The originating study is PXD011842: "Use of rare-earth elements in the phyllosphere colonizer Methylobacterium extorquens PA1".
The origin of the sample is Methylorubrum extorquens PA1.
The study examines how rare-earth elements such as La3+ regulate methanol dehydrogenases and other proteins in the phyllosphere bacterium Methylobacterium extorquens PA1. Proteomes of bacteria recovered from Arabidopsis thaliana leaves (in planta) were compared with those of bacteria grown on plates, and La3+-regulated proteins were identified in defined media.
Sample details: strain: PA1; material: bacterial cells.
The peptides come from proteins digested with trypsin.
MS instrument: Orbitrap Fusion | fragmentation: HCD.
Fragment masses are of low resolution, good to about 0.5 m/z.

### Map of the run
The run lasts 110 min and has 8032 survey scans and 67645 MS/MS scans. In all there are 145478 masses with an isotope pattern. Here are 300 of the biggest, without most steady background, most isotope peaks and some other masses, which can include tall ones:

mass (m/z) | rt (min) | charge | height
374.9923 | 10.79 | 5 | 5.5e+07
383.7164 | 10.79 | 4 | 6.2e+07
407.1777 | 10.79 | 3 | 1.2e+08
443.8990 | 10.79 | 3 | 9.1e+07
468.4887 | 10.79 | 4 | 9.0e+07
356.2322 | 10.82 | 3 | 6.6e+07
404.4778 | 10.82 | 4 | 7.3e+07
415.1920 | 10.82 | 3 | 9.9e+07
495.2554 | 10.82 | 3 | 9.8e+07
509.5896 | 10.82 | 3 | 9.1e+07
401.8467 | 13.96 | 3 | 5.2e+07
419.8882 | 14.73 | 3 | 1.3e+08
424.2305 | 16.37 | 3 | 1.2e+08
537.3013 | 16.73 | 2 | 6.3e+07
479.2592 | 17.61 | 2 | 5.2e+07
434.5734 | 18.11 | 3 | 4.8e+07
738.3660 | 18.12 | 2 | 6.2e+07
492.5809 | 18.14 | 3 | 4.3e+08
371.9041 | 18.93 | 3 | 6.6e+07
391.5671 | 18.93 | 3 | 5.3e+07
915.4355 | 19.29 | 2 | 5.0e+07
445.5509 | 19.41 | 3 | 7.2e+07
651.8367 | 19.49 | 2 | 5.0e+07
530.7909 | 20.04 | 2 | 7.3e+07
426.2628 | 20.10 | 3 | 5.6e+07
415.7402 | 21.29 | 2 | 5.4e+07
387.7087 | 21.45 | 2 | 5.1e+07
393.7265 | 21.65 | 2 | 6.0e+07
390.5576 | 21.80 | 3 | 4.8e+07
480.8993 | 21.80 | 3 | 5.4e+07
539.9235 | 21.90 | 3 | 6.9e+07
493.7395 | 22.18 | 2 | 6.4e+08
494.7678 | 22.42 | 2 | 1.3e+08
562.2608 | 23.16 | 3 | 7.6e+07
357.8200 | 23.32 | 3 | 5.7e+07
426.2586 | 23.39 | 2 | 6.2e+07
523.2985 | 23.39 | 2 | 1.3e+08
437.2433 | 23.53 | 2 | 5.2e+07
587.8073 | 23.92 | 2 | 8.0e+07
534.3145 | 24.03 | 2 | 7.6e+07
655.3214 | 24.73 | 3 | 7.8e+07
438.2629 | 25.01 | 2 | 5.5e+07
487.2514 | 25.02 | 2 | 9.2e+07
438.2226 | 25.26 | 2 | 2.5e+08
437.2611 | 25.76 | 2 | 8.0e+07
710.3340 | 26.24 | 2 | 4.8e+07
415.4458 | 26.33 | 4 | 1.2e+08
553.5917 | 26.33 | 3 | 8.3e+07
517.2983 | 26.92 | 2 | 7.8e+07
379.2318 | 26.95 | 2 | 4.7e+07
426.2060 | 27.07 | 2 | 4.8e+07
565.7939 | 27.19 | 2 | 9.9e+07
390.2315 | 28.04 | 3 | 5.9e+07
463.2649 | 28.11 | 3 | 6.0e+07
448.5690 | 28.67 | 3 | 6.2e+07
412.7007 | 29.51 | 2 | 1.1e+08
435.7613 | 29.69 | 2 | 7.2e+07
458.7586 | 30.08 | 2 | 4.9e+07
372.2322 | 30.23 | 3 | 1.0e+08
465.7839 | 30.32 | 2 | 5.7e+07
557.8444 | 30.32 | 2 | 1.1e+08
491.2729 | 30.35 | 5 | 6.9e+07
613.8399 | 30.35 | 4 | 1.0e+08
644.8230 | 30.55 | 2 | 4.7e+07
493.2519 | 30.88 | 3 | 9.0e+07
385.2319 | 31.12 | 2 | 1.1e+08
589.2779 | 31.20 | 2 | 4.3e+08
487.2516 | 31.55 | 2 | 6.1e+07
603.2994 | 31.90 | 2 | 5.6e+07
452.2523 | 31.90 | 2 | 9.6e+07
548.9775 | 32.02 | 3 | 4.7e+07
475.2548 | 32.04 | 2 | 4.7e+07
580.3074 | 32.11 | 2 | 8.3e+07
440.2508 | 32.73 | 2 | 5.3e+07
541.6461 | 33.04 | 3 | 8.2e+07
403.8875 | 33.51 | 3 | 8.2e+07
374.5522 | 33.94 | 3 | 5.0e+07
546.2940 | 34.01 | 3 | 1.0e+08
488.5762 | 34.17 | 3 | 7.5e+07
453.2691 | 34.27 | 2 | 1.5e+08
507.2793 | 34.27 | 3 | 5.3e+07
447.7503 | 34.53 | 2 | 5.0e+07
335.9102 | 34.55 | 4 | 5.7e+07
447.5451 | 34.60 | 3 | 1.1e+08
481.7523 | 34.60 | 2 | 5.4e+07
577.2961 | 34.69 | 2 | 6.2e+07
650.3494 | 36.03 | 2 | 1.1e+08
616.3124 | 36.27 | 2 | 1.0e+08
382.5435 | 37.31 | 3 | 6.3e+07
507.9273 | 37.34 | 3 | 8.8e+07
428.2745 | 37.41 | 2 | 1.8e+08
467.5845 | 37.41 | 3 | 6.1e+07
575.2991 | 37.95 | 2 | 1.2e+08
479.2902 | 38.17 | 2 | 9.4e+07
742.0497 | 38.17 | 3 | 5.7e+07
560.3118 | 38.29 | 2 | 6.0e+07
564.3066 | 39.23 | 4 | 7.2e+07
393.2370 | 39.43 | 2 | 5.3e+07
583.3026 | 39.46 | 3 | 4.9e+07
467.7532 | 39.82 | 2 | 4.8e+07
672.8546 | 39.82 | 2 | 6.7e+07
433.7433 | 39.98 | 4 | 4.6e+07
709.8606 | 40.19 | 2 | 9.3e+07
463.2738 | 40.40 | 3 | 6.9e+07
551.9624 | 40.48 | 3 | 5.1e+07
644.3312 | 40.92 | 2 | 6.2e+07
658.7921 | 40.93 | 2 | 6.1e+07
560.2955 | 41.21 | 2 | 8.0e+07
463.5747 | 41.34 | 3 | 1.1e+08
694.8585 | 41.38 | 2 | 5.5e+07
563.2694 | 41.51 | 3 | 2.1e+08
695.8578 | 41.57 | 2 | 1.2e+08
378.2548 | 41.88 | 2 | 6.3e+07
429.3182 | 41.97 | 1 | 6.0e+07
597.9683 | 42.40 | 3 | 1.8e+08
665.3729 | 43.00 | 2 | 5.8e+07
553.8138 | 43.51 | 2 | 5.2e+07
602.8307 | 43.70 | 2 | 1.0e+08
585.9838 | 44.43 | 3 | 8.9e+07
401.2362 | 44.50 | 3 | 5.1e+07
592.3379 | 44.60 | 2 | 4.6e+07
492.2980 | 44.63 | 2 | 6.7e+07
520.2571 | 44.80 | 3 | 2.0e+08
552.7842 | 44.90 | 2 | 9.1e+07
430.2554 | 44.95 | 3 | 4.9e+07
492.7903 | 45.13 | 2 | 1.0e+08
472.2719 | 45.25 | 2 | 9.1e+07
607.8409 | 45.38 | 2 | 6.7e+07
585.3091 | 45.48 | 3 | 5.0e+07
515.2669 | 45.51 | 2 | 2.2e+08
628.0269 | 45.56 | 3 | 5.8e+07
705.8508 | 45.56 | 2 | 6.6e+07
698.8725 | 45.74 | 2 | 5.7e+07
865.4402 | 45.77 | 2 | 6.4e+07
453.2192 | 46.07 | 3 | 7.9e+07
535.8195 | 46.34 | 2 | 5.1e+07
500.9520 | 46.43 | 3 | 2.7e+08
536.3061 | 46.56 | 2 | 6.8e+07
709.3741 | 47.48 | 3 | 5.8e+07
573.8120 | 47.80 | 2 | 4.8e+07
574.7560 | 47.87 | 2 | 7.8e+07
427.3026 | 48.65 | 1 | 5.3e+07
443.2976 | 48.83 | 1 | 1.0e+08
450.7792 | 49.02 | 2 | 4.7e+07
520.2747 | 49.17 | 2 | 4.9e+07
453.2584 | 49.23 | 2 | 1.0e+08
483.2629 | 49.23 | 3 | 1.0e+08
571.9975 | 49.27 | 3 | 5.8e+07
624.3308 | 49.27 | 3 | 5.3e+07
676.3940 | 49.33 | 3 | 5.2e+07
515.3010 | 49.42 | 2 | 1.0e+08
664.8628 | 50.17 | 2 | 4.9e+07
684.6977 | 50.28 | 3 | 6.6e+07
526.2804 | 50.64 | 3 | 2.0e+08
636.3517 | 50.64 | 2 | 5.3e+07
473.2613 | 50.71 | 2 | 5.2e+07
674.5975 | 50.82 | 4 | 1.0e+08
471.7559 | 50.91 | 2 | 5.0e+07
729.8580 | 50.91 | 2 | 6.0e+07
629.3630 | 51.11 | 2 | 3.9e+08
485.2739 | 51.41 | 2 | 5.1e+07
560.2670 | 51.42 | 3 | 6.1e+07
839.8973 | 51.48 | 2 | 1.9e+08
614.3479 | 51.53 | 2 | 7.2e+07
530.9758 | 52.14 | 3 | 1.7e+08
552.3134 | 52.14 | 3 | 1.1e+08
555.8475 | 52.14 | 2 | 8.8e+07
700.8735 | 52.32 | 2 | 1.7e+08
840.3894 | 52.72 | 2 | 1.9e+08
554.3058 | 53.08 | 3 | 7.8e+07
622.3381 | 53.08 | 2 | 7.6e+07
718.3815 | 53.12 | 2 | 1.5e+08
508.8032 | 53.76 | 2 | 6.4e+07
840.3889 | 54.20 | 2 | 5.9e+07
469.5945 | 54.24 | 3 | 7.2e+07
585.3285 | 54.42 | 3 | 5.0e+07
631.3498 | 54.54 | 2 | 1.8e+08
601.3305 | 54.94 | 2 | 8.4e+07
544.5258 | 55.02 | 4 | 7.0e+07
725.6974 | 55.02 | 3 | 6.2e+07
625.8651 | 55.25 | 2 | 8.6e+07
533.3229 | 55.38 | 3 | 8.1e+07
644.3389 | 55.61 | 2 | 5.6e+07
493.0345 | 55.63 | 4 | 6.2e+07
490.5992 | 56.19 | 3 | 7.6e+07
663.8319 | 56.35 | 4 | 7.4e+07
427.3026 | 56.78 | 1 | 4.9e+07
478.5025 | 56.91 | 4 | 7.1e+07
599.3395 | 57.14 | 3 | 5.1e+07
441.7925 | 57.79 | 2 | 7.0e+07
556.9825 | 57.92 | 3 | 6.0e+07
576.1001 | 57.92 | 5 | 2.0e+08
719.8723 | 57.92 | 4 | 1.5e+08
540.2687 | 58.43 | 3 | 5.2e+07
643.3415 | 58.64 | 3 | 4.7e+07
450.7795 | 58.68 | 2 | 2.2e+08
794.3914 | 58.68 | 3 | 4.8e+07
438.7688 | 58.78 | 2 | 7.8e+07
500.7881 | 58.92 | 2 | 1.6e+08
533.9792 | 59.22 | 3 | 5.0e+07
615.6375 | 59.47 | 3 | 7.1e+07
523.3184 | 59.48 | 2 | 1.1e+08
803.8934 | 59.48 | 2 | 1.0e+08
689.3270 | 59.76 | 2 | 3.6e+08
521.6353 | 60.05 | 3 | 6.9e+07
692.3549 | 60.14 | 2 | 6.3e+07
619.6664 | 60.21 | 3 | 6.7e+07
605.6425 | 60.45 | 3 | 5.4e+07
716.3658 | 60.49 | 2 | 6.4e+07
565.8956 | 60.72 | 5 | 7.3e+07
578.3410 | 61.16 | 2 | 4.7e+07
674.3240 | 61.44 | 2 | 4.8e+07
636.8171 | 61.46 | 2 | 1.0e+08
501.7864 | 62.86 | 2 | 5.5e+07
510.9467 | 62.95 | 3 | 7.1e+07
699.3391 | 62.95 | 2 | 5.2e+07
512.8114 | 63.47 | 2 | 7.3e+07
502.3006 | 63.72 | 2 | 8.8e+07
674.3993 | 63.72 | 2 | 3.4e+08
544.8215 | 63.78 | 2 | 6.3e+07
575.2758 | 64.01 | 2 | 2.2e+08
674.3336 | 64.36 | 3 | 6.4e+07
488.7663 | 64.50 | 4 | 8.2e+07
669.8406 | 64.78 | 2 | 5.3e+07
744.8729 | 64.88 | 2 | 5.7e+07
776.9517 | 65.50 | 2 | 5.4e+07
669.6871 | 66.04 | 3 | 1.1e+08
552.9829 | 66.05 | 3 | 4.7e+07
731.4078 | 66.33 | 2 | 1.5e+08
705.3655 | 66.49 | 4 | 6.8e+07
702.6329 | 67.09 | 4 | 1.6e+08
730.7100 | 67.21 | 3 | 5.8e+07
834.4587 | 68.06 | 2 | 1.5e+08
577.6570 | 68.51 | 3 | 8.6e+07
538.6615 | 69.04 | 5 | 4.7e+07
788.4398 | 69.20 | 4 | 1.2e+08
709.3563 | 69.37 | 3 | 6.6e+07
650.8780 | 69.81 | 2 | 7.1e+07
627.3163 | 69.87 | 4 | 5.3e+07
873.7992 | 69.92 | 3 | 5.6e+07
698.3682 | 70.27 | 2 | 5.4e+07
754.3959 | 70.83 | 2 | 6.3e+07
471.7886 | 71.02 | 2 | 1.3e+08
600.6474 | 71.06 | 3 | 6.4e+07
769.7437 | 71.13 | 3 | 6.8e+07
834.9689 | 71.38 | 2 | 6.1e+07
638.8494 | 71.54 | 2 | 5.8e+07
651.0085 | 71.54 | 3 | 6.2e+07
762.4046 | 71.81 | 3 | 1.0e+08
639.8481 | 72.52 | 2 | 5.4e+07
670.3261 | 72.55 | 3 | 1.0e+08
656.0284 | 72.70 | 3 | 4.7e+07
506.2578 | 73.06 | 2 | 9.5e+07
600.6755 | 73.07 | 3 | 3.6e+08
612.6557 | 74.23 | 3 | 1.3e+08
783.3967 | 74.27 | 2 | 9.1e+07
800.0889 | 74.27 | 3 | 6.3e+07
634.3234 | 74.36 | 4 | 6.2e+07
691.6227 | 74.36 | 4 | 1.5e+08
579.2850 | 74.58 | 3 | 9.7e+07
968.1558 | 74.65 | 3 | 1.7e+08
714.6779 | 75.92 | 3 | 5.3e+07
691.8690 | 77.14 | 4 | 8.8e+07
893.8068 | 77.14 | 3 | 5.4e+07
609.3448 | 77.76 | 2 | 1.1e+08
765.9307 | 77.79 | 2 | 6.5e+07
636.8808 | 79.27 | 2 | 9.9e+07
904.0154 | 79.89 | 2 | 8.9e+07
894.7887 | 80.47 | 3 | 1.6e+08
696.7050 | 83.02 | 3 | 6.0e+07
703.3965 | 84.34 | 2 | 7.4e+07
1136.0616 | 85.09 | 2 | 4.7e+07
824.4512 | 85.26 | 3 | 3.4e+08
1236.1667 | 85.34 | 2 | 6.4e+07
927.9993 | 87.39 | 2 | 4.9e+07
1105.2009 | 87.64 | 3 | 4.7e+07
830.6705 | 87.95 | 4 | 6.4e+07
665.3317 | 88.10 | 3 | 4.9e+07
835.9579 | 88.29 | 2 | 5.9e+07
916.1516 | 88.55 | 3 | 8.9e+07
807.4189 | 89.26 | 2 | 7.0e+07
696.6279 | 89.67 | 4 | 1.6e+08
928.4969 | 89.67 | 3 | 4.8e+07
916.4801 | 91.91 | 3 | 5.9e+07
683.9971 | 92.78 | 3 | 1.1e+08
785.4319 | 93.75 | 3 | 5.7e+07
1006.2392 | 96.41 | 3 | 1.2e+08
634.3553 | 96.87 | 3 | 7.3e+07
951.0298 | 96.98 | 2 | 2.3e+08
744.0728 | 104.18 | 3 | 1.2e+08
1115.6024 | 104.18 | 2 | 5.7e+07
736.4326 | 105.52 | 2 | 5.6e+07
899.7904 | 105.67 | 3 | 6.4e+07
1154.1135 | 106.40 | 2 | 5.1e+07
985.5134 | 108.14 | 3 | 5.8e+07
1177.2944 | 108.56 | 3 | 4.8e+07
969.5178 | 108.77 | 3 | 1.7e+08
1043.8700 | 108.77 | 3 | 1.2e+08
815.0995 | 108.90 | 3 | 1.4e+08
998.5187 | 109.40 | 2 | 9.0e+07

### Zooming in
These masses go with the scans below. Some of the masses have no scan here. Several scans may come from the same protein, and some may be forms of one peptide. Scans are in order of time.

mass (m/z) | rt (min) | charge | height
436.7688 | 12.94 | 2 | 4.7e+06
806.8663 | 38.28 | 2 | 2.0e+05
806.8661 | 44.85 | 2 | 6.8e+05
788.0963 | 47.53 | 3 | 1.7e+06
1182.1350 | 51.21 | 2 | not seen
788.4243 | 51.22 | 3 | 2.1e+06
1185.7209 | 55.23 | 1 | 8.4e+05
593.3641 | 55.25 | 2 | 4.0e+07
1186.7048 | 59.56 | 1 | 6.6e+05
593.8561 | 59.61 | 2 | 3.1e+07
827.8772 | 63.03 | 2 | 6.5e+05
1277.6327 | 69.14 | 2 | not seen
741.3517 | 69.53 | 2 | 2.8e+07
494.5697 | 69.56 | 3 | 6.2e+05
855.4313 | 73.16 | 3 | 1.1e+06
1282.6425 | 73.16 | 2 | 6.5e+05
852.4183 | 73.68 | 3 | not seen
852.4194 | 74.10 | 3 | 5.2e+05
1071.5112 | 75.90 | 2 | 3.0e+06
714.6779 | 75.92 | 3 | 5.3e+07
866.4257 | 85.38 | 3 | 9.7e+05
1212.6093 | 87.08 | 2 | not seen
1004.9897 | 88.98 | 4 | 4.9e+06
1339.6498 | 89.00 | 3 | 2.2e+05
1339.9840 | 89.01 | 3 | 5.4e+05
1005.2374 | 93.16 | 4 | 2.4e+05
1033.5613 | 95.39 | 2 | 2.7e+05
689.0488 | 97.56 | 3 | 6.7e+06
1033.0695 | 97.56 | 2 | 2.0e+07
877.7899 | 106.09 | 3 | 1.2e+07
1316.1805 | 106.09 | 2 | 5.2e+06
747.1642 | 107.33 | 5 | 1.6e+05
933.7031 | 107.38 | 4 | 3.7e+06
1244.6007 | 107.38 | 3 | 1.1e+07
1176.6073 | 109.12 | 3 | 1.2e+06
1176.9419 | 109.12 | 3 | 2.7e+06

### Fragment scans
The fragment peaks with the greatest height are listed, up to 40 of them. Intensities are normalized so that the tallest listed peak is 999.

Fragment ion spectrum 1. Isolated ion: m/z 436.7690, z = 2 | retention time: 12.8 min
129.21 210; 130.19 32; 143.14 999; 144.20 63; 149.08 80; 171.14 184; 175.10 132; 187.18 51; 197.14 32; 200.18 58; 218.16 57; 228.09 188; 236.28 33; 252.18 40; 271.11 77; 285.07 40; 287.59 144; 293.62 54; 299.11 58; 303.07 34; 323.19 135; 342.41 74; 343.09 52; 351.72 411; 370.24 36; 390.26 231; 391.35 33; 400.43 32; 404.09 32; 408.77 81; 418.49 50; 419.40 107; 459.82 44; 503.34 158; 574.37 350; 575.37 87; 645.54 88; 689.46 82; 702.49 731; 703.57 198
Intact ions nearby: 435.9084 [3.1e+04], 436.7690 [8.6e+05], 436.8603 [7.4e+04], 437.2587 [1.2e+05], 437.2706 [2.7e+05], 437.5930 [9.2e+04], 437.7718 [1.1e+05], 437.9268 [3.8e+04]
Matched peaks:
143.14,a2
171.14,b2
175.10,y1
200.18,a3
228.09,b3
252.18,y4++
287.59,y5++
299.11,b4
323.19,y6++
351.72,y7++
370.24,b5
390.26,y3
391.35,y3 13C
503.34,y4
574.37,y5
575.37,y5 13C
645.54,y6
702.49,y7
703.57,y7 13C
Matches: {"GIGAAISKR": "near certain, 99%"}
Protein: Acetoacetyl-CoA reductase (phbB, A0A1S1P0X8, Methylorubrum extorquens)

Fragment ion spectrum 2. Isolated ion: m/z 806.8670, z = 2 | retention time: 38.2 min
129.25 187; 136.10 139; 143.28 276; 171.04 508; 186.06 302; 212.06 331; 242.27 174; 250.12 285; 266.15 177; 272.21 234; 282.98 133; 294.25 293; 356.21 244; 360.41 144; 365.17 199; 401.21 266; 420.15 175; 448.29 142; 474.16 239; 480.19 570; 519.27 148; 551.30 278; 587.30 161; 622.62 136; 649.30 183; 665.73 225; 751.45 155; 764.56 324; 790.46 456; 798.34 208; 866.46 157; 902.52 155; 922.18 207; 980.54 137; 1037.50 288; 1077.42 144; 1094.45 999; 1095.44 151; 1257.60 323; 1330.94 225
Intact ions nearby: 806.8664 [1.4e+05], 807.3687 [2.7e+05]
Matched peaks:
129.25,y1-H2O
136.10,imm. Y
143.28,a2
171.04,b2
242.27,b3
294.25,y2
356.21,b4
365.17,y3
480.19,y4
519.27,b5
551.30,y5
751.45,y7
866.46,y8
980.54,y9
1037.50,y10
1077.42,y11-NH3
1094.45,y11
1095.44,y11 13C
1257.60,y12
Matches: {"VAANYGGNDEAAN(+0.98)AFK": "near certain, 98%"}
Protein: Acetoacetyl-CoA reductase (phbB, A0A1S1P0X8, Methylorubrum extorquens)

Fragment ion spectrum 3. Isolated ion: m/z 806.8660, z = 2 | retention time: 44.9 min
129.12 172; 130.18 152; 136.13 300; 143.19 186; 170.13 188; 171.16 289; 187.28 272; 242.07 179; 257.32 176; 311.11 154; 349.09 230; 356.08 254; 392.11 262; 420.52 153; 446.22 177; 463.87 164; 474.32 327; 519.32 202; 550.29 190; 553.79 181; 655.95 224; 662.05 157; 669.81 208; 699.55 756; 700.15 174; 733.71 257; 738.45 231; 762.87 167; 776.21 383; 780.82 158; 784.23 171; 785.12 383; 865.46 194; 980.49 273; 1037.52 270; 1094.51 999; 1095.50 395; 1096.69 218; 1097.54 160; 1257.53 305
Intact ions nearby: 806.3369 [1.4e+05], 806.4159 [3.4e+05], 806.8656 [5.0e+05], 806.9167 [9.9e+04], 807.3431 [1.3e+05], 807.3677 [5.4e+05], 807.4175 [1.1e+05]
Same precursor as scan 2, but 7 min later. A modification may sit on another residue here, which would move the fragments between the two sites. Shared peaks include scan 2's b2, b3, b4, b5, y9, y10, y11 and y12.
Matched peaks:
129.12,y1-H2O
136.13,imm. Y
143.19,a2
171.16,b2
242.07,b3
356.08,b4
519.32,b5
550.29,y5
865.46,y8
980.49,y9
1037.52,y10
1094.51,y11
1095.50,y11 13C
1257.53,y12
Matches: {"VAANYGGN(+0.98)DEAANAFK": "near certain, 98%"}
Protein: Acetoacetyl-CoA reductase (phbB, A0A1S1P0X8, Methylorubrum extorquens)

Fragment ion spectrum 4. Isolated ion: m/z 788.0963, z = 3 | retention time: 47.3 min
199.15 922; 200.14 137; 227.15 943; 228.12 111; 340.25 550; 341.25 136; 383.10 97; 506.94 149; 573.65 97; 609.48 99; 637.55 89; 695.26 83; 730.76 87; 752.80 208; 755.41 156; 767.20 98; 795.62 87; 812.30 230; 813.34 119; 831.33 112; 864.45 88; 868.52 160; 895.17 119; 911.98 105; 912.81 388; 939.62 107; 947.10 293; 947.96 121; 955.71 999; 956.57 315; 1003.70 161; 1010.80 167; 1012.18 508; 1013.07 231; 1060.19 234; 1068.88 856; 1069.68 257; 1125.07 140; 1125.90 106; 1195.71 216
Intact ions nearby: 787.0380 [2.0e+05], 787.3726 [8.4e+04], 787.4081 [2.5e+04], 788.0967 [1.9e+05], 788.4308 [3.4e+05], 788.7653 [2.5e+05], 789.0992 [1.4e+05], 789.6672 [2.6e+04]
Matched peaks:
199.15,a2
227.15,b2
340.25,b3
609.48,b6-H2O
637.55,y19+++
812.30,y16++
864.45,y8-H2O
868.52,y17++
911.98,y18++
912.81,b18++
939.62,y9
955.71,y19++
1012.18,y20++
1068.88,y21++
1125.07,y22++
1195.71,y12
Matches: {"IIIISSINGQKGQAGQTNYSAAK": "near certain, 99%"}
Protein: Acetoacetyl-CoA reductase (phbB, A0A1S1P0X8, Methylorubrum extorquens)

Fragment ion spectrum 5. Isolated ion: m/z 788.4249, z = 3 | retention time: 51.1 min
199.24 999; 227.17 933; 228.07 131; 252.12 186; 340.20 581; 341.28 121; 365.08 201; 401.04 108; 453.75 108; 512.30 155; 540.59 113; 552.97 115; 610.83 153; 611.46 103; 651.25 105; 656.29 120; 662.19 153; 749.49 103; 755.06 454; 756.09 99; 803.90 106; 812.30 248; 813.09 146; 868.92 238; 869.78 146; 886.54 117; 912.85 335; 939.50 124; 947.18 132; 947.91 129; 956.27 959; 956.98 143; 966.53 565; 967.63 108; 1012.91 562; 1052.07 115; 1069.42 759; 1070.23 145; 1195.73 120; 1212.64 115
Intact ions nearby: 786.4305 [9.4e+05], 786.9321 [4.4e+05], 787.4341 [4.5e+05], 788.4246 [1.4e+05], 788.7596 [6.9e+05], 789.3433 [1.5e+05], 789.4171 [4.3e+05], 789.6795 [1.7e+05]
Against scan 4, this peptide measures about 0.99 Da heavier. Recurring here: scan 4's b2, b3, y9, y12, y16++ and y17++.
Matched peaks:
199.24,a2
227.17,b2
340.20,b3
540.59,b5
662.19,y13++
755.06,y15++
812.30,y16++
868.92,y17++
912.85,y18++ or b18++
939.50,y9
947.18,y19-H2O++
956.27,y19++
1012.91,y20++
1069.42,y21++
1195.73,y12
Matches: {"IIIISSIN(+0.98)GQKGQAGQTNYSAAK": "very likely, 90%", "IIIISSINGQ(+0.98)KGQAGQTNYSAAK": "long shot, 5%"}
Protein: Acetoacetyl-CoA reductase (phbB, A0A1S1P0X8, Methylorubrum extorquens)

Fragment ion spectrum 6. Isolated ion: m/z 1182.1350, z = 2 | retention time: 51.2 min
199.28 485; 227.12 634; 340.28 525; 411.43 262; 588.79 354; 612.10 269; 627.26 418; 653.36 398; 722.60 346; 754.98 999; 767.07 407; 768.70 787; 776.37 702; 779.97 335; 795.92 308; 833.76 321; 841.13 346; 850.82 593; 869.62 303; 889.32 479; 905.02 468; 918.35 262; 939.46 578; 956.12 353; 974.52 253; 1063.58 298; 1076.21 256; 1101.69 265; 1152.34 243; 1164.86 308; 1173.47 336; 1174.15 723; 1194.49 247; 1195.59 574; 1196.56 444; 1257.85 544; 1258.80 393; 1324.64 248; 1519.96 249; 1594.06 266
Same neutral mass as scan 5, at another charge and at about the same time. Shared peaks include that scan's b2, b3, y9, y12, y15++ and y19++.
Matched peaks:
199.28,a2
227.12,b2
340.28,b3
653.36,y6
754.98,y15++
939.46,y9
956.12,y19++
1173.47,p-H2O++
1195.59,y12
1196.56,y12 13C
Matches: {"IIIISSIN(+0.98)GQKGQAGQTNYSAAK": "likely, 65%", "IIIISSINGQKGQ(+0.98)AGQTNYSAAK": "long shot, 15%"}
Protein: Acetoacetyl-CoA reductase (phbB, A0A1S1P0X8, Methylorubrum extorquens)

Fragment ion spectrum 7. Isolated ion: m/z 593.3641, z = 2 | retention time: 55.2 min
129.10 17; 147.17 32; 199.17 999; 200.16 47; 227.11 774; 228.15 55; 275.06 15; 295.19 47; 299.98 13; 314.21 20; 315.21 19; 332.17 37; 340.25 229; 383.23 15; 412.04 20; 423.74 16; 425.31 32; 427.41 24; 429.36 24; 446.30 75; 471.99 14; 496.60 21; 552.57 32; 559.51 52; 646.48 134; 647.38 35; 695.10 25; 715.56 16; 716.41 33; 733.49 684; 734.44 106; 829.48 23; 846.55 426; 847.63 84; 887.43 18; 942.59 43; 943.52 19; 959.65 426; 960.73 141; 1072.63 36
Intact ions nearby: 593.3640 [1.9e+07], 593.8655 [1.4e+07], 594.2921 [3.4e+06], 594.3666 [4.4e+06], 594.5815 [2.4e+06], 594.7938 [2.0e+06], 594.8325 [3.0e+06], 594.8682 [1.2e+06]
Matched peaks:
147.17,y1
199.17,a2
227.11,b2
314.21,y3-H2O
332.17,y3
340.25,b3
425.31,a4
429.36,y4-NH3
446.30,y4
559.51,y5
646.48,y6
647.38,y6 13C
716.41,y7-NH3
733.49,y7
734.44,y7 13C
829.48,y8-NH3
846.55,y8
847.63,y8 13C
942.59,y9-NH3
943.52,y9-NH3 13C
959.65,y9
960.73,y9 13C
1072.63,y10
Matches: {"IIIISSINGQK": "near certain, 99%"}
Protein: Acetoacetyl-CoA reductase (phbB, A0A1S1P0X8, Methylorubrum extorquens)

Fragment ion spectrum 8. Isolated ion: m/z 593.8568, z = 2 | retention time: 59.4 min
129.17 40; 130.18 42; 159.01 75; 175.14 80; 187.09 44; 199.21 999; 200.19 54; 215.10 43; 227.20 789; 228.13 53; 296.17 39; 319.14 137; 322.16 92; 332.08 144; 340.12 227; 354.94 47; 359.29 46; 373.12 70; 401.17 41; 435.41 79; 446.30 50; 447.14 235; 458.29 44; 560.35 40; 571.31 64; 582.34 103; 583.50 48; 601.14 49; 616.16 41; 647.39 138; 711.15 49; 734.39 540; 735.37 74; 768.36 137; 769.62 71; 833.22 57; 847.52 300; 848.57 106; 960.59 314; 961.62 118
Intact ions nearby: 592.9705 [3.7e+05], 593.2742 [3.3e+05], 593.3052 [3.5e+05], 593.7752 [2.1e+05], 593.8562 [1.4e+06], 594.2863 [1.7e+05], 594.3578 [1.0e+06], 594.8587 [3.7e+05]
Relative to scan 7, the neutral mass is about 0.99 Da heavier. Shared peaks include that scan's b2, b3 and y3.
Matched peaks:
129.17,y1-H2O
130.18,y1-NH3
199.21,a2
227.20,b2
322.16,b3-H2O
332.08,y3
340.12,b3
435.41,b4-H2O
447.14,y4
560.35,y5
647.39,y6
734.39,y7
735.37,y7 13C
847.52,y8
848.57,y8 13C
960.59,y9
961.62,y9 13C
Matches: {"IIIISSIN(+0.98)GQK": "near certain, 98%"}
Protein: Acetoacetyl-CoA reductase (phbB, A0A1S1P0X8, Methylorubrum extorquens)

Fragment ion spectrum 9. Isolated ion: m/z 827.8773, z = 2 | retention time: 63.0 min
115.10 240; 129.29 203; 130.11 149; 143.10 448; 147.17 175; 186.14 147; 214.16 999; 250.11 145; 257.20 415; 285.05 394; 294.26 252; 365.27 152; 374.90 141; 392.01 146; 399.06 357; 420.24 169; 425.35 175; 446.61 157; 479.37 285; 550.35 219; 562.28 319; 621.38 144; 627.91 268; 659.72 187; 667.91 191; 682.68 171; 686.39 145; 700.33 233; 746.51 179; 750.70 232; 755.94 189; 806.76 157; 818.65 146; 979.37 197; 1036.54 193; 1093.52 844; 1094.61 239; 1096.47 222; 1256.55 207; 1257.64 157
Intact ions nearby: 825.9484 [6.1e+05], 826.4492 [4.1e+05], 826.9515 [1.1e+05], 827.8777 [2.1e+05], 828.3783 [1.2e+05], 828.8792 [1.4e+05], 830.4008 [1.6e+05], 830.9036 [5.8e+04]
Matched peaks:
115.10,a1
143.10,b1
147.17,y1
186.14,a2
214.16,b2
257.20,a3
285.05,b3
294.26,y2
365.27,y3
399.06,b4
479.37,y4
550.35,y5
562.28,b5
621.38,y6
979.37,y9
1036.54,y10
1093.52,y11
1094.61,y11 13C
1256.55,y12
1257.64,y12 13C
Matches: {"(+43.01)-VAANYGGNDEAANAFK": "very likely, 90%"}
Protein: Acetoacetyl-CoA reductase (phbB, A0A1S1P0X8, Methylorubrum extorquens)

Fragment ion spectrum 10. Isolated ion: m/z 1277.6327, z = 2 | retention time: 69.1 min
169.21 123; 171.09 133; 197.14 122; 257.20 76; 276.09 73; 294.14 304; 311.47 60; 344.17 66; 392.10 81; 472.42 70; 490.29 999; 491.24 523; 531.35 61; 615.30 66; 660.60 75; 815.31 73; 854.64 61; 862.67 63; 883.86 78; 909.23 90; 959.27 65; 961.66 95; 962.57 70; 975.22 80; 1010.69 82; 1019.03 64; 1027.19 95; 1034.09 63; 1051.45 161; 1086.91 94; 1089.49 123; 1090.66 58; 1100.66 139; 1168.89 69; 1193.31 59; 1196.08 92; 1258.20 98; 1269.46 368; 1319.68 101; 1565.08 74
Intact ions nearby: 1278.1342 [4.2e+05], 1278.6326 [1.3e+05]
Matched peaks:
171.09,b2
276.09,y2-H2O
294.14,y2
472.42,y4-H2O
490.29,y4
615.30,b7-H2O
660.60,y6
961.66,y9 or y18++
1089.49,y10
1090.66,y10 13C
1269.46,p-NH3++
Matches: {"VAANYGGNDEAANAFKAETGIPVFK": "very likely, 90%"}
Protein: Acetoacetyl-CoA reductase (phbB, A0A1S1P0X8, Methylorubrum extorquens)

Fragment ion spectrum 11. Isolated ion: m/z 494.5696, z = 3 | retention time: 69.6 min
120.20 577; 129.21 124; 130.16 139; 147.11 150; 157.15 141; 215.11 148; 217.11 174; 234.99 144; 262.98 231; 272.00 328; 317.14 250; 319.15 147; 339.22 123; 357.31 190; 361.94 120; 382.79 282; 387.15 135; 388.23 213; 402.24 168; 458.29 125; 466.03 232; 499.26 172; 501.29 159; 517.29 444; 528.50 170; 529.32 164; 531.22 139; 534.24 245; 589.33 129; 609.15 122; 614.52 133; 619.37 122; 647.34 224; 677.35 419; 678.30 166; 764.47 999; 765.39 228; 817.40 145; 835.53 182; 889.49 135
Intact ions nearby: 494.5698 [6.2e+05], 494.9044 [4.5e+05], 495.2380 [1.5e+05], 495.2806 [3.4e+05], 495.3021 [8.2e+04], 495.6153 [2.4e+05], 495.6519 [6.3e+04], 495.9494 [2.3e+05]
Matched peaks:
120.20,imm. F
147.11,y1
262.98,b2
317.14,y3
339.22,y6++
382.79,y7++
388.23,y4
499.26,y5-H2O
517.29,y5
534.24,b5
647.34,b6
677.35,y6
678.30,y6 13C
764.47,y7
765.39,y7 13C
817.40,y8-H2O
835.53,y8
Matches: {"FDVGDLASC(+57.02)EAGIK": "near certain, 99%"}
Protein: Acetoacetyl-CoA reductase (phbB, A0A1S1P0X8, Methylorubrum extorquens)

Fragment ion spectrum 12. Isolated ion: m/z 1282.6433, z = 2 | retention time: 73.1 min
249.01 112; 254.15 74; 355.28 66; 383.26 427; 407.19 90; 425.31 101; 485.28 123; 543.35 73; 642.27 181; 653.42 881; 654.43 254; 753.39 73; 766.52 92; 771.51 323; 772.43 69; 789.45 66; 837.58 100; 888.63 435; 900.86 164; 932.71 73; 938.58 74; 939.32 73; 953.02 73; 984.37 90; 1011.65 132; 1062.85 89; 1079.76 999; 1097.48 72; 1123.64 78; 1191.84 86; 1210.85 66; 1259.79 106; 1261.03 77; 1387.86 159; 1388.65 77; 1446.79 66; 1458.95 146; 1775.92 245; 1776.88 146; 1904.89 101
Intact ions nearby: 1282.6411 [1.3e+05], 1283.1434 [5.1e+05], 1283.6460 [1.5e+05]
Matched peaks:
249.01,b2
407.19,b4
485.28,y5
543.35,b6-H2O
642.27,b7-H2O
653.42,y7
654.43,y7 13C
766.52,y8
771.51,b8-H2O
789.45,b8
837.58,y9
888.63,y19++
938.58,y10
953.02,y20++
1079.76,y23++
1259.79,y13
1387.86,y15
1446.79,b16-NH3
1458.95,y16
1775.92,y19
1776.88,y19 13C
1904.89,y20
Matches: {"TFGTPGVEPGYAGAGTYTALPAPAAAR": "very likely, 90%"}
Protein: LapA family protein (KEC54_00695, A0AAX3WHT6, Methylorubrum extorquens)

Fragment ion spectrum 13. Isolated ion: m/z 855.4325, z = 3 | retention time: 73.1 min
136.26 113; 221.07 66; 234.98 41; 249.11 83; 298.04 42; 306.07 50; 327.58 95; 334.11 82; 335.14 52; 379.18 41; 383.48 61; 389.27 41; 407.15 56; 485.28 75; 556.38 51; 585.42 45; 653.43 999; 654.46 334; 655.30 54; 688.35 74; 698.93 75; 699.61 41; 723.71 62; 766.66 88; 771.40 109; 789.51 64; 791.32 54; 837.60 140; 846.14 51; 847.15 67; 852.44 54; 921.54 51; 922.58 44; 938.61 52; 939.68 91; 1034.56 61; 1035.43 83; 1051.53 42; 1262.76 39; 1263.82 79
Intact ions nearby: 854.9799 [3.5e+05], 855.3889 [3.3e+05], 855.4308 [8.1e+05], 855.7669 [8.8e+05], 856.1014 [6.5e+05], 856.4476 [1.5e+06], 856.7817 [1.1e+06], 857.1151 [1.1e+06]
Same neutral mass as scan 12, at another charge and at about the same time. The peaks in common include that scan's b2, b4, b8, y5, y7, y8, y9 and y10.
Matched peaks:
136.26,imm. Y
221.07,a2
249.11,b2
306.07,b3
327.58,y7++
389.27,b4-H2O
407.15,b4
485.28,y5
556.38,y6
653.43,y7
654.46,y7 13C
766.66,y8
771.40,b8-H2O
789.51,b8
837.60,y9
921.54,y10-NH3
938.61,y10
Matches: {"TFGTPGVEPGYAGAGTYTALPAPAAAR": "very likely, 90%"}
Protein: LapA family protein (KEC54_00695, A0AAX3WHT6, Methylorubrum extorquens)

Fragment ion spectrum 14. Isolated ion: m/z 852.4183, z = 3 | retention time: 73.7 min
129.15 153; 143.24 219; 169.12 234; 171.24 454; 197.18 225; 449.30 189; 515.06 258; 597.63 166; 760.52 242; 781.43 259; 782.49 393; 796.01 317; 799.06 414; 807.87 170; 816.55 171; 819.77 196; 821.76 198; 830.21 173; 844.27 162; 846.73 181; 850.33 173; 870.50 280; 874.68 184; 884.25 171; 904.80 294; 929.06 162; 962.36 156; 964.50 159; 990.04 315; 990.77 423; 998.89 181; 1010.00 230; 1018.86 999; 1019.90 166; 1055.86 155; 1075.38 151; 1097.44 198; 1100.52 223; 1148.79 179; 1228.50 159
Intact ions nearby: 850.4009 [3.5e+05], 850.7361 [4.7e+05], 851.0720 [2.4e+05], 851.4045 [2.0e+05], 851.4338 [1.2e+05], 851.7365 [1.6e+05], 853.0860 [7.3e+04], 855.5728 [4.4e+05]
Matched peaks:
129.15,y1-H2O
143.24,a2
171.24,b2
197.18,y3++
782.49,y15++
796.01,y23+++
819.77,y24+++
904.80,y17++
962.36,y18++
964.50,a10
990.77,y19++
1010.00,y20-H2O++
1018.86,y20++
1100.52,y21++
1148.79,y22-H2O++
1228.50,y24++
Matches: {"VAANYGGN(+0.98)DEAANAFKAETGIPVFK": "toss-up, 55%", "VAANYGGNDEAAN(+0.98)AFKAETGIPVFK": "long shot, 15%", "VAAN(+0.98)YGGNDEAANAFKAETGIPVFK": "long shot, 10%"}
Protein: Acetoacetyl-CoA reductase (phbB, A0A1S1P0X8, Methylorubrum extorquens), if the peptide is right

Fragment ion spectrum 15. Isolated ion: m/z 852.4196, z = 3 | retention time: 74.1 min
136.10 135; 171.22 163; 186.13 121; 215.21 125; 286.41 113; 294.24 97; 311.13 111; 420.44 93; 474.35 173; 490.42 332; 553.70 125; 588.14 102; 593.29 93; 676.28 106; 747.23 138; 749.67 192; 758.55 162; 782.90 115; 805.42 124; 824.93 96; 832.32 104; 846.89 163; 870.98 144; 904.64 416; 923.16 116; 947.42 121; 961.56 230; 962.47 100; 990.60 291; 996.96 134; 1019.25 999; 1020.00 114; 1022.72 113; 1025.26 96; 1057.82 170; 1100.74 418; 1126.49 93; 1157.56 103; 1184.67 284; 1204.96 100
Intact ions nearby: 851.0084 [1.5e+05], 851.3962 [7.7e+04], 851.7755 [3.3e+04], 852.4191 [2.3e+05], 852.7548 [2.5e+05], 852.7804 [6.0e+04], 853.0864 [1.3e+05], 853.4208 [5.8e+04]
Compared with scan 10, this peptide measures about 0.99 Da heavier. Recurring here: scan 10's b2, y2 and y4.
Matched peaks:
136.10,imm. Y
171.22,b2
294.24,y2
490.42,y4
747.23,y14++
782.90,y15++
904.64,y17++
961.56,y9
962.47,y9 13C
990.60,y19++
1019.25,y20++
1100.74,y21++
1157.56,y22++
1204.96,b24++
Matches: {"VAANYGGN(+0.98)DEAANAFKAETGIPVFK": "likely, 80%", "VAANYGGNDEAAN(+0.98)AFKAETGIPVFK": "long shot, 15%"}
Protein: Acetoacetyl-CoA reductase (phbB, A0A1S1P0X8, Methylorubrum extorquens)

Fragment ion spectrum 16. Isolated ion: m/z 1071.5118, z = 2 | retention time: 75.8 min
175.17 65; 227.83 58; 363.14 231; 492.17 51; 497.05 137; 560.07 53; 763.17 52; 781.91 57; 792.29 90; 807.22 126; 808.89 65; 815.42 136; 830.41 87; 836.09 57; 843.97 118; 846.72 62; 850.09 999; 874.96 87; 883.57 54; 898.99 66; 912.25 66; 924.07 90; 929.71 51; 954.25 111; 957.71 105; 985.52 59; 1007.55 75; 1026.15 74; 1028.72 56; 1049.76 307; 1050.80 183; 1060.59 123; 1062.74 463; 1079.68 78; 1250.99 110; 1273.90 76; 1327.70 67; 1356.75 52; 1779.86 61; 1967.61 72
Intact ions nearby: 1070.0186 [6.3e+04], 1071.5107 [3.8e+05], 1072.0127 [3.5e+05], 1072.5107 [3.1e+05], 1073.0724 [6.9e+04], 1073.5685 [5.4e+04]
Matched peaks:
175.17,y1
363.14,y3
492.17,y4
792.29,b7-NH3
815.42,y7
850.09,y14++
1062.74,p-H2O++
1327.70,b11
1779.86,b15
Matches: {"TNLDSMFTC(+57.02)TRPLIEGMR": "very likely, 90%"}
Protein: Acetoacetyl-CoA reductase (phbB, A0A1S1P0X8, Methylorubrum extorquens)

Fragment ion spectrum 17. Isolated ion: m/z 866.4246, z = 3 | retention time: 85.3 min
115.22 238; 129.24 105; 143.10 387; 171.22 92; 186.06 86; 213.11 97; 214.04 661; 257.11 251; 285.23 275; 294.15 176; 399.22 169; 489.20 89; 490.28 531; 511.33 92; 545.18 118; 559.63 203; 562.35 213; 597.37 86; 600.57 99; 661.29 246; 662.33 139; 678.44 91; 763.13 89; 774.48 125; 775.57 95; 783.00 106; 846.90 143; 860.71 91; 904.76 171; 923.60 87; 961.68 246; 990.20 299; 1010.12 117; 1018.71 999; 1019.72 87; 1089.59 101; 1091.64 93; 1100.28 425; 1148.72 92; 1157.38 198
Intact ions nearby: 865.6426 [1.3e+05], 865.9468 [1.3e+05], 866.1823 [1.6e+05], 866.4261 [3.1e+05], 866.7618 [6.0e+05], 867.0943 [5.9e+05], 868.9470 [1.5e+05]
Compared with scan 10, this peptide measures about 43.00 Da heavier. Shared peaks include that scan's y2, y4 and y10. Shifted by that mass: scan 10's b2 to 214.04.
Matched peaks:
115.22,a1
143.10,b1
186.06,a2
214.04,b2
257.11,a3
285.23,b3
294.15,y2
399.22,b4
490.28,y4
545.18,b5-NH3 or y10++
562.35,b5
846.90,y16++
860.71,p-H2O+++
904.76,y17++
961.68,y9 or y18++
990.20,y19++
1018.71,y20++
1089.59,y10
1100.28,y21++
1157.38,y22++
Matches: {"(+43.01)-VAANYGGNDEAANAFKAETGIPVFK": "very likely, 85%"}
Protein: Acetoacetyl-CoA reductase (phbB, A0A1S1P0X8, Methylorubrum extorquens)

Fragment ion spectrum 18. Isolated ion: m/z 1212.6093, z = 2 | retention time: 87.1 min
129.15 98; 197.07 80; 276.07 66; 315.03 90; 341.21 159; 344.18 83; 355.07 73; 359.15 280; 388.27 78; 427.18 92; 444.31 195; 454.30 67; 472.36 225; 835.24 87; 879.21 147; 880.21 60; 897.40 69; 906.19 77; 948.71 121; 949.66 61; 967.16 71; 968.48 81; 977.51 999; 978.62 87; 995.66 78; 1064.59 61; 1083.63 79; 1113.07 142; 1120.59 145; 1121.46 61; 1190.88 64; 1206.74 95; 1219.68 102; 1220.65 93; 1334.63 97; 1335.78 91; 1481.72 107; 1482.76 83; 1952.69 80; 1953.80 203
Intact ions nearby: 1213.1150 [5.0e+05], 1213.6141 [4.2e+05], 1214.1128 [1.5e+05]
Matched peaks:
129.15,y1-H2O
341.21,b4-H2O
359.15,b4
388.27,y4
444.31,a5
454.30,b5-H2O
472.36,b5
835.24,y8
879.21,y16++
948.71,y9
949.66,y9 13C
1120.59,y11
1121.46,y11 13C
1219.68,y12
1220.65,y12 13C
1334.63,y13
1335.78,y13 13C
1481.72,y14
1482.76,y14 13C
Matches: {"AETGIPVFKFDVGDLASC(+57.02)EAGIK": "very likely, 90%"}
Protein: Acetoacetyl-CoA reductase (phbB, A0A1S1P0X8, Methylorubrum extorquens)

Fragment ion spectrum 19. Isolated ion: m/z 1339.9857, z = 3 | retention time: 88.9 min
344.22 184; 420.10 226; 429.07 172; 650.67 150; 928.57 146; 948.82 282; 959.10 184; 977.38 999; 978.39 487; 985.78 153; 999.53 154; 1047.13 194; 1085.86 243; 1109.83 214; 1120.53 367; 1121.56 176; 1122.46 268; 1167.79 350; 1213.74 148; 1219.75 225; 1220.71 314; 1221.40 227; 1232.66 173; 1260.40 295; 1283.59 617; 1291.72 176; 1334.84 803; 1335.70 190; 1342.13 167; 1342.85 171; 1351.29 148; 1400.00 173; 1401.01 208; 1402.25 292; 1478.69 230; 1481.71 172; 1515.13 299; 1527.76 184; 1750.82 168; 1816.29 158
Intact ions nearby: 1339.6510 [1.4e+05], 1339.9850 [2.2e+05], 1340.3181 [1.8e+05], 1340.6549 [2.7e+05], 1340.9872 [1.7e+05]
Matched peaks:
928.57,y17++
985.78,b29+++
1120.53,y11
1121.56,y11 13C
1122.46,b23-H2O++
1167.79,b34+++
1219.75,y12
1221.40,y35+++
1334.84,y13
1335.70,y13 13C
1342.13,b26++ or y25-NH3++
1400.00,b27++
1478.69,y28++
1481.71,y14
1750.82,b34++
Matches: {"VAANYGGNDEAANAFKAETGIPVFKFDVGDLASC(+57.02)EAGIK isolated at M+1": "toss-up, 55%"}
Protein: Acetoacetyl-CoA reductase (phbB, A0A1S1P0X8, Methylorubrum extorquens), if the peptide is right

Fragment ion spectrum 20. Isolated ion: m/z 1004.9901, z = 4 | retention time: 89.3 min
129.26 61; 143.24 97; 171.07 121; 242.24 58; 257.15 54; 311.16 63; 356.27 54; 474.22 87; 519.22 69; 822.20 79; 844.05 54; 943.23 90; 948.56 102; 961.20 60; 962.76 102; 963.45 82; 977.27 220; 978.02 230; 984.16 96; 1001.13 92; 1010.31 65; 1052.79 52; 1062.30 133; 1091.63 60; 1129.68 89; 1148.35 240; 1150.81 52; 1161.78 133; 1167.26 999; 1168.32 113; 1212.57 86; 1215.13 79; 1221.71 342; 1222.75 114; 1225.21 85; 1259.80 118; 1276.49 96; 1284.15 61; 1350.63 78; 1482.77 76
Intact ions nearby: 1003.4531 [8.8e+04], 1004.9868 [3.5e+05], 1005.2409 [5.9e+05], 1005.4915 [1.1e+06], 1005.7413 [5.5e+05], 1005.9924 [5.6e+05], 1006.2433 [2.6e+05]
Against scan 2, this peptide measures about 2404.21 Da heavier. The peaks in common include that scan's b2, b4 and b5.
Matched peaks:
129.26,y1-H2O
143.24,a2
171.07,b2
356.27,b4
519.22,b5
948.56,y9
963.45,a10
977.27,y18++
1062.30,y20++ or b11
1148.35,y33+++
1167.26,y34+++
1212.57,y23++
1221.71,y35+++
1259.80,b25-H2O++
1276.49,y24++
1350.63,y25++
Matches: {"VAANYGGNDEAANAFKAETGIPVFKFDVGDLASC(+57.02)EAGIK": "very likely, 90%"}
Protein: Acetoacetyl-CoA reductase (phbB, A0A1S1P0X8, Methylorubrum extorquens)

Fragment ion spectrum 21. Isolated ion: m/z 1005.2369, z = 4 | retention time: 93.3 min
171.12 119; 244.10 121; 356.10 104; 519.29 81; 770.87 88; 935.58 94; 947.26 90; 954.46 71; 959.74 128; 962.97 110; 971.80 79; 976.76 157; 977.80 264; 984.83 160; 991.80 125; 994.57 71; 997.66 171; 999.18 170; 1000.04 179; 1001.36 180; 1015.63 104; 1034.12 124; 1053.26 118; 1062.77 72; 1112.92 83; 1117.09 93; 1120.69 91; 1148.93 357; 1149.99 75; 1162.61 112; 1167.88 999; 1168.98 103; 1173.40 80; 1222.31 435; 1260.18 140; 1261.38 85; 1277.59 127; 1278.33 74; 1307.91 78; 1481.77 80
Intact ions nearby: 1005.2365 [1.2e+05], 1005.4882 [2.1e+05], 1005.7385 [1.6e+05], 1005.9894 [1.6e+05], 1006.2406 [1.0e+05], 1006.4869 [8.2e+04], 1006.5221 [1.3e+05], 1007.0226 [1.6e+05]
Matched peaks:
171.12,b2
356.10,b4
519.29,b5
976.76,b20++ or y18++
1053.26,y20-H2O++ or y30+++
1112.92,y21++
1120.69,y11
1260.18,b25-H2O++
1481.77,y14
Matches: {"VAANYGGNDEAAN(+0.98)AFKAETGIPVFKFDVGDLASC(+57.02)EAGIK": "long shot, 30%", "VAANYGGN(+0.98)DEAANAFKAETGIPVFKFDVGDLASC(+57.02)EAGIK": "long shot, 20%", "VAANYGGNDEAANAFKAETGIPVFKFDVGDLASC(+57.02)EAGIK isolated at M+1": "long shot, 5%"}
Protein: Acetoacetyl-CoA reductase (phbB, A0A1S1P0X8, Methylorubrum extorquens), if the peptide is right

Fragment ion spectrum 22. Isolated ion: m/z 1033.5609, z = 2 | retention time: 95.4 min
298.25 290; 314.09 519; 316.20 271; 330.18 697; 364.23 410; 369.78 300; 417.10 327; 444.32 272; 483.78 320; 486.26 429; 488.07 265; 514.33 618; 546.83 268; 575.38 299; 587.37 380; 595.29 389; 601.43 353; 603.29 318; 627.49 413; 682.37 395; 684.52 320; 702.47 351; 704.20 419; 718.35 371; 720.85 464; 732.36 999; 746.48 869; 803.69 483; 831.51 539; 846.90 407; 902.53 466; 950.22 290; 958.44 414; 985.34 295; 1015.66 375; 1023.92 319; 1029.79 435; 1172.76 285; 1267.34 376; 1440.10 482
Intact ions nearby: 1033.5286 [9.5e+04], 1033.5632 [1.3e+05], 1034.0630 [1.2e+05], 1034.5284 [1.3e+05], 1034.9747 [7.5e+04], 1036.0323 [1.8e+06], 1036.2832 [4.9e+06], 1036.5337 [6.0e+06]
Matched peaks:
314.09,b3
514.33,b5
627.49,b6
684.52,b7
720.85,y14++
746.48,y7
958.44,y9
1172.76,y11
1440.10,y14
Matches: {"AIEAELGPIDVLVN(+0.98)NAGITR": "long shot, 20%", "AIEAELGPIDVLVNN(+0.98)AGITR": "long shot, 20%"}
Protein: Acetoacetyl-CoA reductase (phbB, A0A1S1P0X8, Methylorubrum extorquens), if the peptide is right

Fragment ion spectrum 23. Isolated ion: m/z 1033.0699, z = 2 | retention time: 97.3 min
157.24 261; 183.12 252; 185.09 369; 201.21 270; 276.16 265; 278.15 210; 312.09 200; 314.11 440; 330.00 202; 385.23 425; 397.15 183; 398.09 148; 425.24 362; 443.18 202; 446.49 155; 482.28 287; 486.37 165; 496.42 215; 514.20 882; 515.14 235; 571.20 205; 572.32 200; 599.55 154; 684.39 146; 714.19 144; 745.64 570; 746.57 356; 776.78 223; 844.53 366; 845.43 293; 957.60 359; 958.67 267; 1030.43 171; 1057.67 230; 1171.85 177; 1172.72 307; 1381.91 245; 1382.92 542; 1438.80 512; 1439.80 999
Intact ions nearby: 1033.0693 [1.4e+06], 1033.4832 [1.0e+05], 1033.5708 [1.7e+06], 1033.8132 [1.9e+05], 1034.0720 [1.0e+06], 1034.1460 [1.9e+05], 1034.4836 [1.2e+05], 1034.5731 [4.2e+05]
Matched peaks:
157.24,a2
185.09,b2
276.16,y2
314.11,b3
385.23,b4
446.49,y4
486.37,a5
496.42,b5-H2O
514.20,b5
515.14,b5 13C
599.55,a6
684.39,b7
745.64,y7
746.57,y7 13C
776.78,y15++
844.53,y8
957.60,y9
958.67,y9 13C
1171.85,y11
1381.91,y13
1438.80,y14
Matches: {"AIEAELGPIDVLVNNAGITR": "near certain, 99%"}
Protein: Acetoacetyl-CoA reductase (phbB, A0A1S1P0X8, Methylorubrum extorquens)

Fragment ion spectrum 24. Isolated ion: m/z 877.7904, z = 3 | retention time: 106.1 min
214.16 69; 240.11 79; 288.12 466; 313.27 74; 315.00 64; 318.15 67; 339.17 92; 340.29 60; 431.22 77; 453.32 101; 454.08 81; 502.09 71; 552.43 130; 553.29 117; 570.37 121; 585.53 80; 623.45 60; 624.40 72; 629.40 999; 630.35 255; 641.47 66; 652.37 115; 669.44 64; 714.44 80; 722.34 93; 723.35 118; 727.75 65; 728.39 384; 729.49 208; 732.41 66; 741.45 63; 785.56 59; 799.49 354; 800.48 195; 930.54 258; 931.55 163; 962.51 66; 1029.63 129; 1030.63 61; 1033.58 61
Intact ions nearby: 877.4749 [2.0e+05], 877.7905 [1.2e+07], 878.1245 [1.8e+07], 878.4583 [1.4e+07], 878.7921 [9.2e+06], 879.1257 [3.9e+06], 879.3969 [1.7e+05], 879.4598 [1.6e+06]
Matched peaks:
240.11,b3-H2O
288.12,y2
339.17,b4-H2O
453.32,b5-H2O
552.43,b6-H2O
570.37,b6
629.40,y5
630.35,y5 13C
641.47,a7
652.37,b7-NH3
669.44,b7
722.34,y13-H2O++ or b8-H2O
728.39,y6
729.49,y6 13C
799.49,y7
800.48,y7 13C
930.54,y8
931.55,y8 13C
1029.63,y9
1030.63,y9 13C
Matches: {"GVTVNVVAPGYIATEMVMAVPEDIR": "very likely, 90%"}
Protein: Acetoacetyl-CoA reductase (phbB, A0A1S1P0X8, Methylorubrum extorquens)

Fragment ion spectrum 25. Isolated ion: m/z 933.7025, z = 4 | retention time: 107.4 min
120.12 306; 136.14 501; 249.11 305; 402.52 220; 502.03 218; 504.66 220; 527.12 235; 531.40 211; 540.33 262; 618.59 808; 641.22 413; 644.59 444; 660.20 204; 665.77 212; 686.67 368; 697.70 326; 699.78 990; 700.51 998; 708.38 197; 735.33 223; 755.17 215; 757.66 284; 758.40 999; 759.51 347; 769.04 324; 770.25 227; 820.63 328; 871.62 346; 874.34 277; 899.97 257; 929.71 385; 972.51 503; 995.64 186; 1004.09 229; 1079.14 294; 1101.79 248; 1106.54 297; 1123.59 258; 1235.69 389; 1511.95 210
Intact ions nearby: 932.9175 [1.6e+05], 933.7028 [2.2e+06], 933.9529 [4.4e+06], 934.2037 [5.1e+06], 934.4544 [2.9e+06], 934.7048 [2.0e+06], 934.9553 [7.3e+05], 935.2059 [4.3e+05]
Matched peaks:
120.12,imm. F
136.14,imm. Y
402.52,y3
504.66,b10++
618.59,b12++
644.59,y6
665.77,y13++
699.78,b13++
758.40,y7
759.51,y7 13C
871.62,y8
972.51,y9
1106.54,b11
1235.69,b12
1511.95,b14
Matches: {"LGEADEIAHAVEYLASDEAGFVNGSTLTINGGQHFV": "very likely, 90%"}
Protein: Acetoacetyl-CoA reductase (phbB, A0A1S1P0X8, Methylorubrum extorquens)

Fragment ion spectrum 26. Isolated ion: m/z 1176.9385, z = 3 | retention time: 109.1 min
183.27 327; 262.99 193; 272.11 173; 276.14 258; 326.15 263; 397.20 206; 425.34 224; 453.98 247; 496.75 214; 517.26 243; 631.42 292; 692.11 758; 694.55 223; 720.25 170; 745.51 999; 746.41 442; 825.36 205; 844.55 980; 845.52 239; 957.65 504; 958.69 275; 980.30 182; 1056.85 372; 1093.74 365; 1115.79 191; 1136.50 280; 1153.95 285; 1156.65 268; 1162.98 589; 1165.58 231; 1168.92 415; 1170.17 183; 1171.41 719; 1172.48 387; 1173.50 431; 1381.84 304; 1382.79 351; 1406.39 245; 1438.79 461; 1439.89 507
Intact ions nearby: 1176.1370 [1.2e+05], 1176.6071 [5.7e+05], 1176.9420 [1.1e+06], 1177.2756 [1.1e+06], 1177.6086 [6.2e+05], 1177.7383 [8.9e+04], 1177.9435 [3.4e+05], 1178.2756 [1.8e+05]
Matched peaks:
262.99,b2
276.14,y2
517.26,y5
631.42,y6
720.25,y14++
745.51,y7
746.41,y7 13C
844.55,y8
845.52,y8 13C
957.65,y9
958.69,y9 13C
980.30,b19-H2O++
1056.85,y10
1153.95,y22++
1165.58,b11
1170.17,b23-H2O++
1381.84,y13
1438.79,y14
1439.89,y14 13C
Matches: {"FDVGDLASC(+57.02)EAGIKAIEAELGPIDVLVNNAGITR isolated at M+1": "toss-up, 40%", "FDVGDLASC(+57.02)EAGIKAIEAELGPIDVLVN(+0.98)NAGITR": "long shot, 10%"}
Protein: Acetoacetyl-CoA reductase (phbB, A0A1S1P0X8, Methylorubrum extorquens), if the peptide is right

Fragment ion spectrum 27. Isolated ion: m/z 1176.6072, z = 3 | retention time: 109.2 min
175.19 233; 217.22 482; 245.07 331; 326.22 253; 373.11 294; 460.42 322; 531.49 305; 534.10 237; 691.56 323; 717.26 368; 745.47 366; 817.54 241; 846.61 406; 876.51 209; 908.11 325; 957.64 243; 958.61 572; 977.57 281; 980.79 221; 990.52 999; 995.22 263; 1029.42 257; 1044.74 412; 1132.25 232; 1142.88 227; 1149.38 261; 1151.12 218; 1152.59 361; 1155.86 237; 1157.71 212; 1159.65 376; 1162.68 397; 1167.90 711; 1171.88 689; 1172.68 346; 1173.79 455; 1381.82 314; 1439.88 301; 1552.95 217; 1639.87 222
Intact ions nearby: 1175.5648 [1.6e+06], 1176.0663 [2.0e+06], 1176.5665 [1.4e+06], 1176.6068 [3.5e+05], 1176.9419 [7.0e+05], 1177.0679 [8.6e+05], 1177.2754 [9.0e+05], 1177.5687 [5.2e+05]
Relative to scan 23, the neutral mass is about 1462.67 Da heavier. Recurring here: that scan's y7, y9, y11 and y13.
Matched peaks:
175.19,y1
245.07,b2-H2O
373.11,y7++
534.10,b5
691.56,y13++
745.47,y7
876.51,y17++
957.64,y9
1171.88,y11
1381.82,y13
Matches: {"FDVGDLASC(+57.02)EAGIKAIEAELGPIDVLVNNAGITR": "toss-up, 60%"}
Protein: Acetoacetyl-CoA reductase (phbB, A0A1S1P0X8, Methylorubrum extorquens), if the peptide is right

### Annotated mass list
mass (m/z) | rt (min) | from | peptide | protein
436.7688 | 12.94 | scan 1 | GIGAAISKR | phbB
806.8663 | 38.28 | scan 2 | VAANYGGNDEAAN(+0.98)AFK | phbB
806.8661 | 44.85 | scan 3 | VAANYGGN(+0.98)DEAANAFK | phbB
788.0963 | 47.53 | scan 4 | IIIISSINGQKGQAGQTNYSAAK | phbB
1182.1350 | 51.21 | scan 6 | IIIISSIN(+0.98)GQKGQAGQTNYSAAK (site uncertain) | phbB
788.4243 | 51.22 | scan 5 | IIIISSIN(+0.98)GQKGQAGQTNYSAAK (site uncertain) | phbB
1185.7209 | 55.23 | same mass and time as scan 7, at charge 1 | IIIISSINGQK | phbB
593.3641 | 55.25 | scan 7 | IIIISSINGQK | phbB
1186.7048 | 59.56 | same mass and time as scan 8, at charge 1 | IIIISSIN(+0.98)GQK | phbB
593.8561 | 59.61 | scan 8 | IIIISSIN(+0.98)GQK | phbB
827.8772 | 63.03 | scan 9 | (+43.01)-VAANYGGNDEAANAFK | phbB
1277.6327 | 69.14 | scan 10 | VAANYGGNDEAANAFKAETGIPVFK | phbB
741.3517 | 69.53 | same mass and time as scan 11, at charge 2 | FDVGDLASC(+57.02)EAGIK | phbB
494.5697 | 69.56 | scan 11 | FDVGDLASC(+57.02)EAGIK | phbB
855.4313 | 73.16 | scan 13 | TFGTPGVEPGYAGAGTYTALPAPAAAR | LapA family protein (A0AAX3WHT6)
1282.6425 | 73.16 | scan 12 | TFGTPGVEPGYAGAGTYTALPAPAAAR | LapA family protein (A0AAX3WHT6)
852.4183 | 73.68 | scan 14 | VAANYGGN(+0.98)DEAANAFKAETGIPVFK (uncertain) | phbB, if the peptide is right
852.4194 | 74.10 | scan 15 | VAANYGGN(+0.98)DEAANAFKAETGIPVFK (site uncertain) | phbB
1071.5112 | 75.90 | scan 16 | TNLDSMFTC(+57.02)TRPLIEGMR | phbB
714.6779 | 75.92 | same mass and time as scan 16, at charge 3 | TNLDSMFTC(+57.02)TRPLIEGMR | phbB
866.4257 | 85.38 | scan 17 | (+43.01)-VAANYGGNDEAANAFKAETGIPVFK | phbB
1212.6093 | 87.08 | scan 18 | AETGIPVFKFDVGDLASC(+57.02)EAGIK | phbB
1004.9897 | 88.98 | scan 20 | VAANYGGNDEAANAFKAETGIPVFKFDVGDLASC(+57.02)EAGIK | phbB
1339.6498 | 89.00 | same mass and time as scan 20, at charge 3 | VAANYGGNDEAANAFKAETGIPVFKFDVGDLASC(+57.02)EAGIK | phbB
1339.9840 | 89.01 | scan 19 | VAANYGGNDEAANAFKAETGIPVFKFDVGDLASC(+57.02)EAGIK isolated at M+1 (uncertain) | phbB, if the peptide is right
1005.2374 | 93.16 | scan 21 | VAANYGGNDEAAN(+0.98)AFKAETGIPVFKFDVGDLASC(+57.02)EAGIK (only a guess) | phbB, if the peptide is right
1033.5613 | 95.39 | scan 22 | AIEAELGPIDVLVN(+0.98)NAGITR (only a guess) | phbB, if the peptide is right
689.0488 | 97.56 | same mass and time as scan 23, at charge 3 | AIEAELGPIDVLVNNAGITR | phbB
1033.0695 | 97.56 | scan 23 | AIEAELGPIDVLVNNAGITR | phbB
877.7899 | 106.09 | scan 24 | GVTVNVVAPGYIATEMVMAVPEDIR | phbB
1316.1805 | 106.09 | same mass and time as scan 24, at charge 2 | GVTVNVVAPGYIATEMVMAVPEDIR | phbB
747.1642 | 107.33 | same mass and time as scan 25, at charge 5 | LGEADEIAHAVEYLASDEAGFVNGSTLTINGGQHFV | phbB
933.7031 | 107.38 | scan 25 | LGEADEIAHAVEYLASDEAGFVNGSTLTINGGQHFV | phbB
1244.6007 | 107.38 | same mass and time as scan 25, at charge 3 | LGEADEIAHAVEYLASDEAGFVNGSTLTINGGQHFV | phbB
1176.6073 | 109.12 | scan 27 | FDVGDLASC(+57.02)EAGIKAIEAELGPIDVLVNNAGITR (uncertain) | phbB, if the peptide is right
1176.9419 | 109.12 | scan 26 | FDVGDLASC(+57.02)EAGIKAIEAELGPIDVLVNNAGITR isolated at M+1 (only a guess) | phbB, if the peptide is right

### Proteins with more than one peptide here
- Scans 1, 2, 3, 4, 5, 6, 7, 8, 9, 10, 11, 15, 16, 17, 18, 20, 23, 24 and 25: 12 peptides of Acetoacetyl-CoA reductase (phbB, A0A1S1P0X8, Methylorubrum extorquens). These scans cover residues 15-23, 31-89, 107-124, 131-153, 171-195 and 207-242 of its 242 residues. Scans 14, 19, 21, 22, 26 and 27 may belong here too.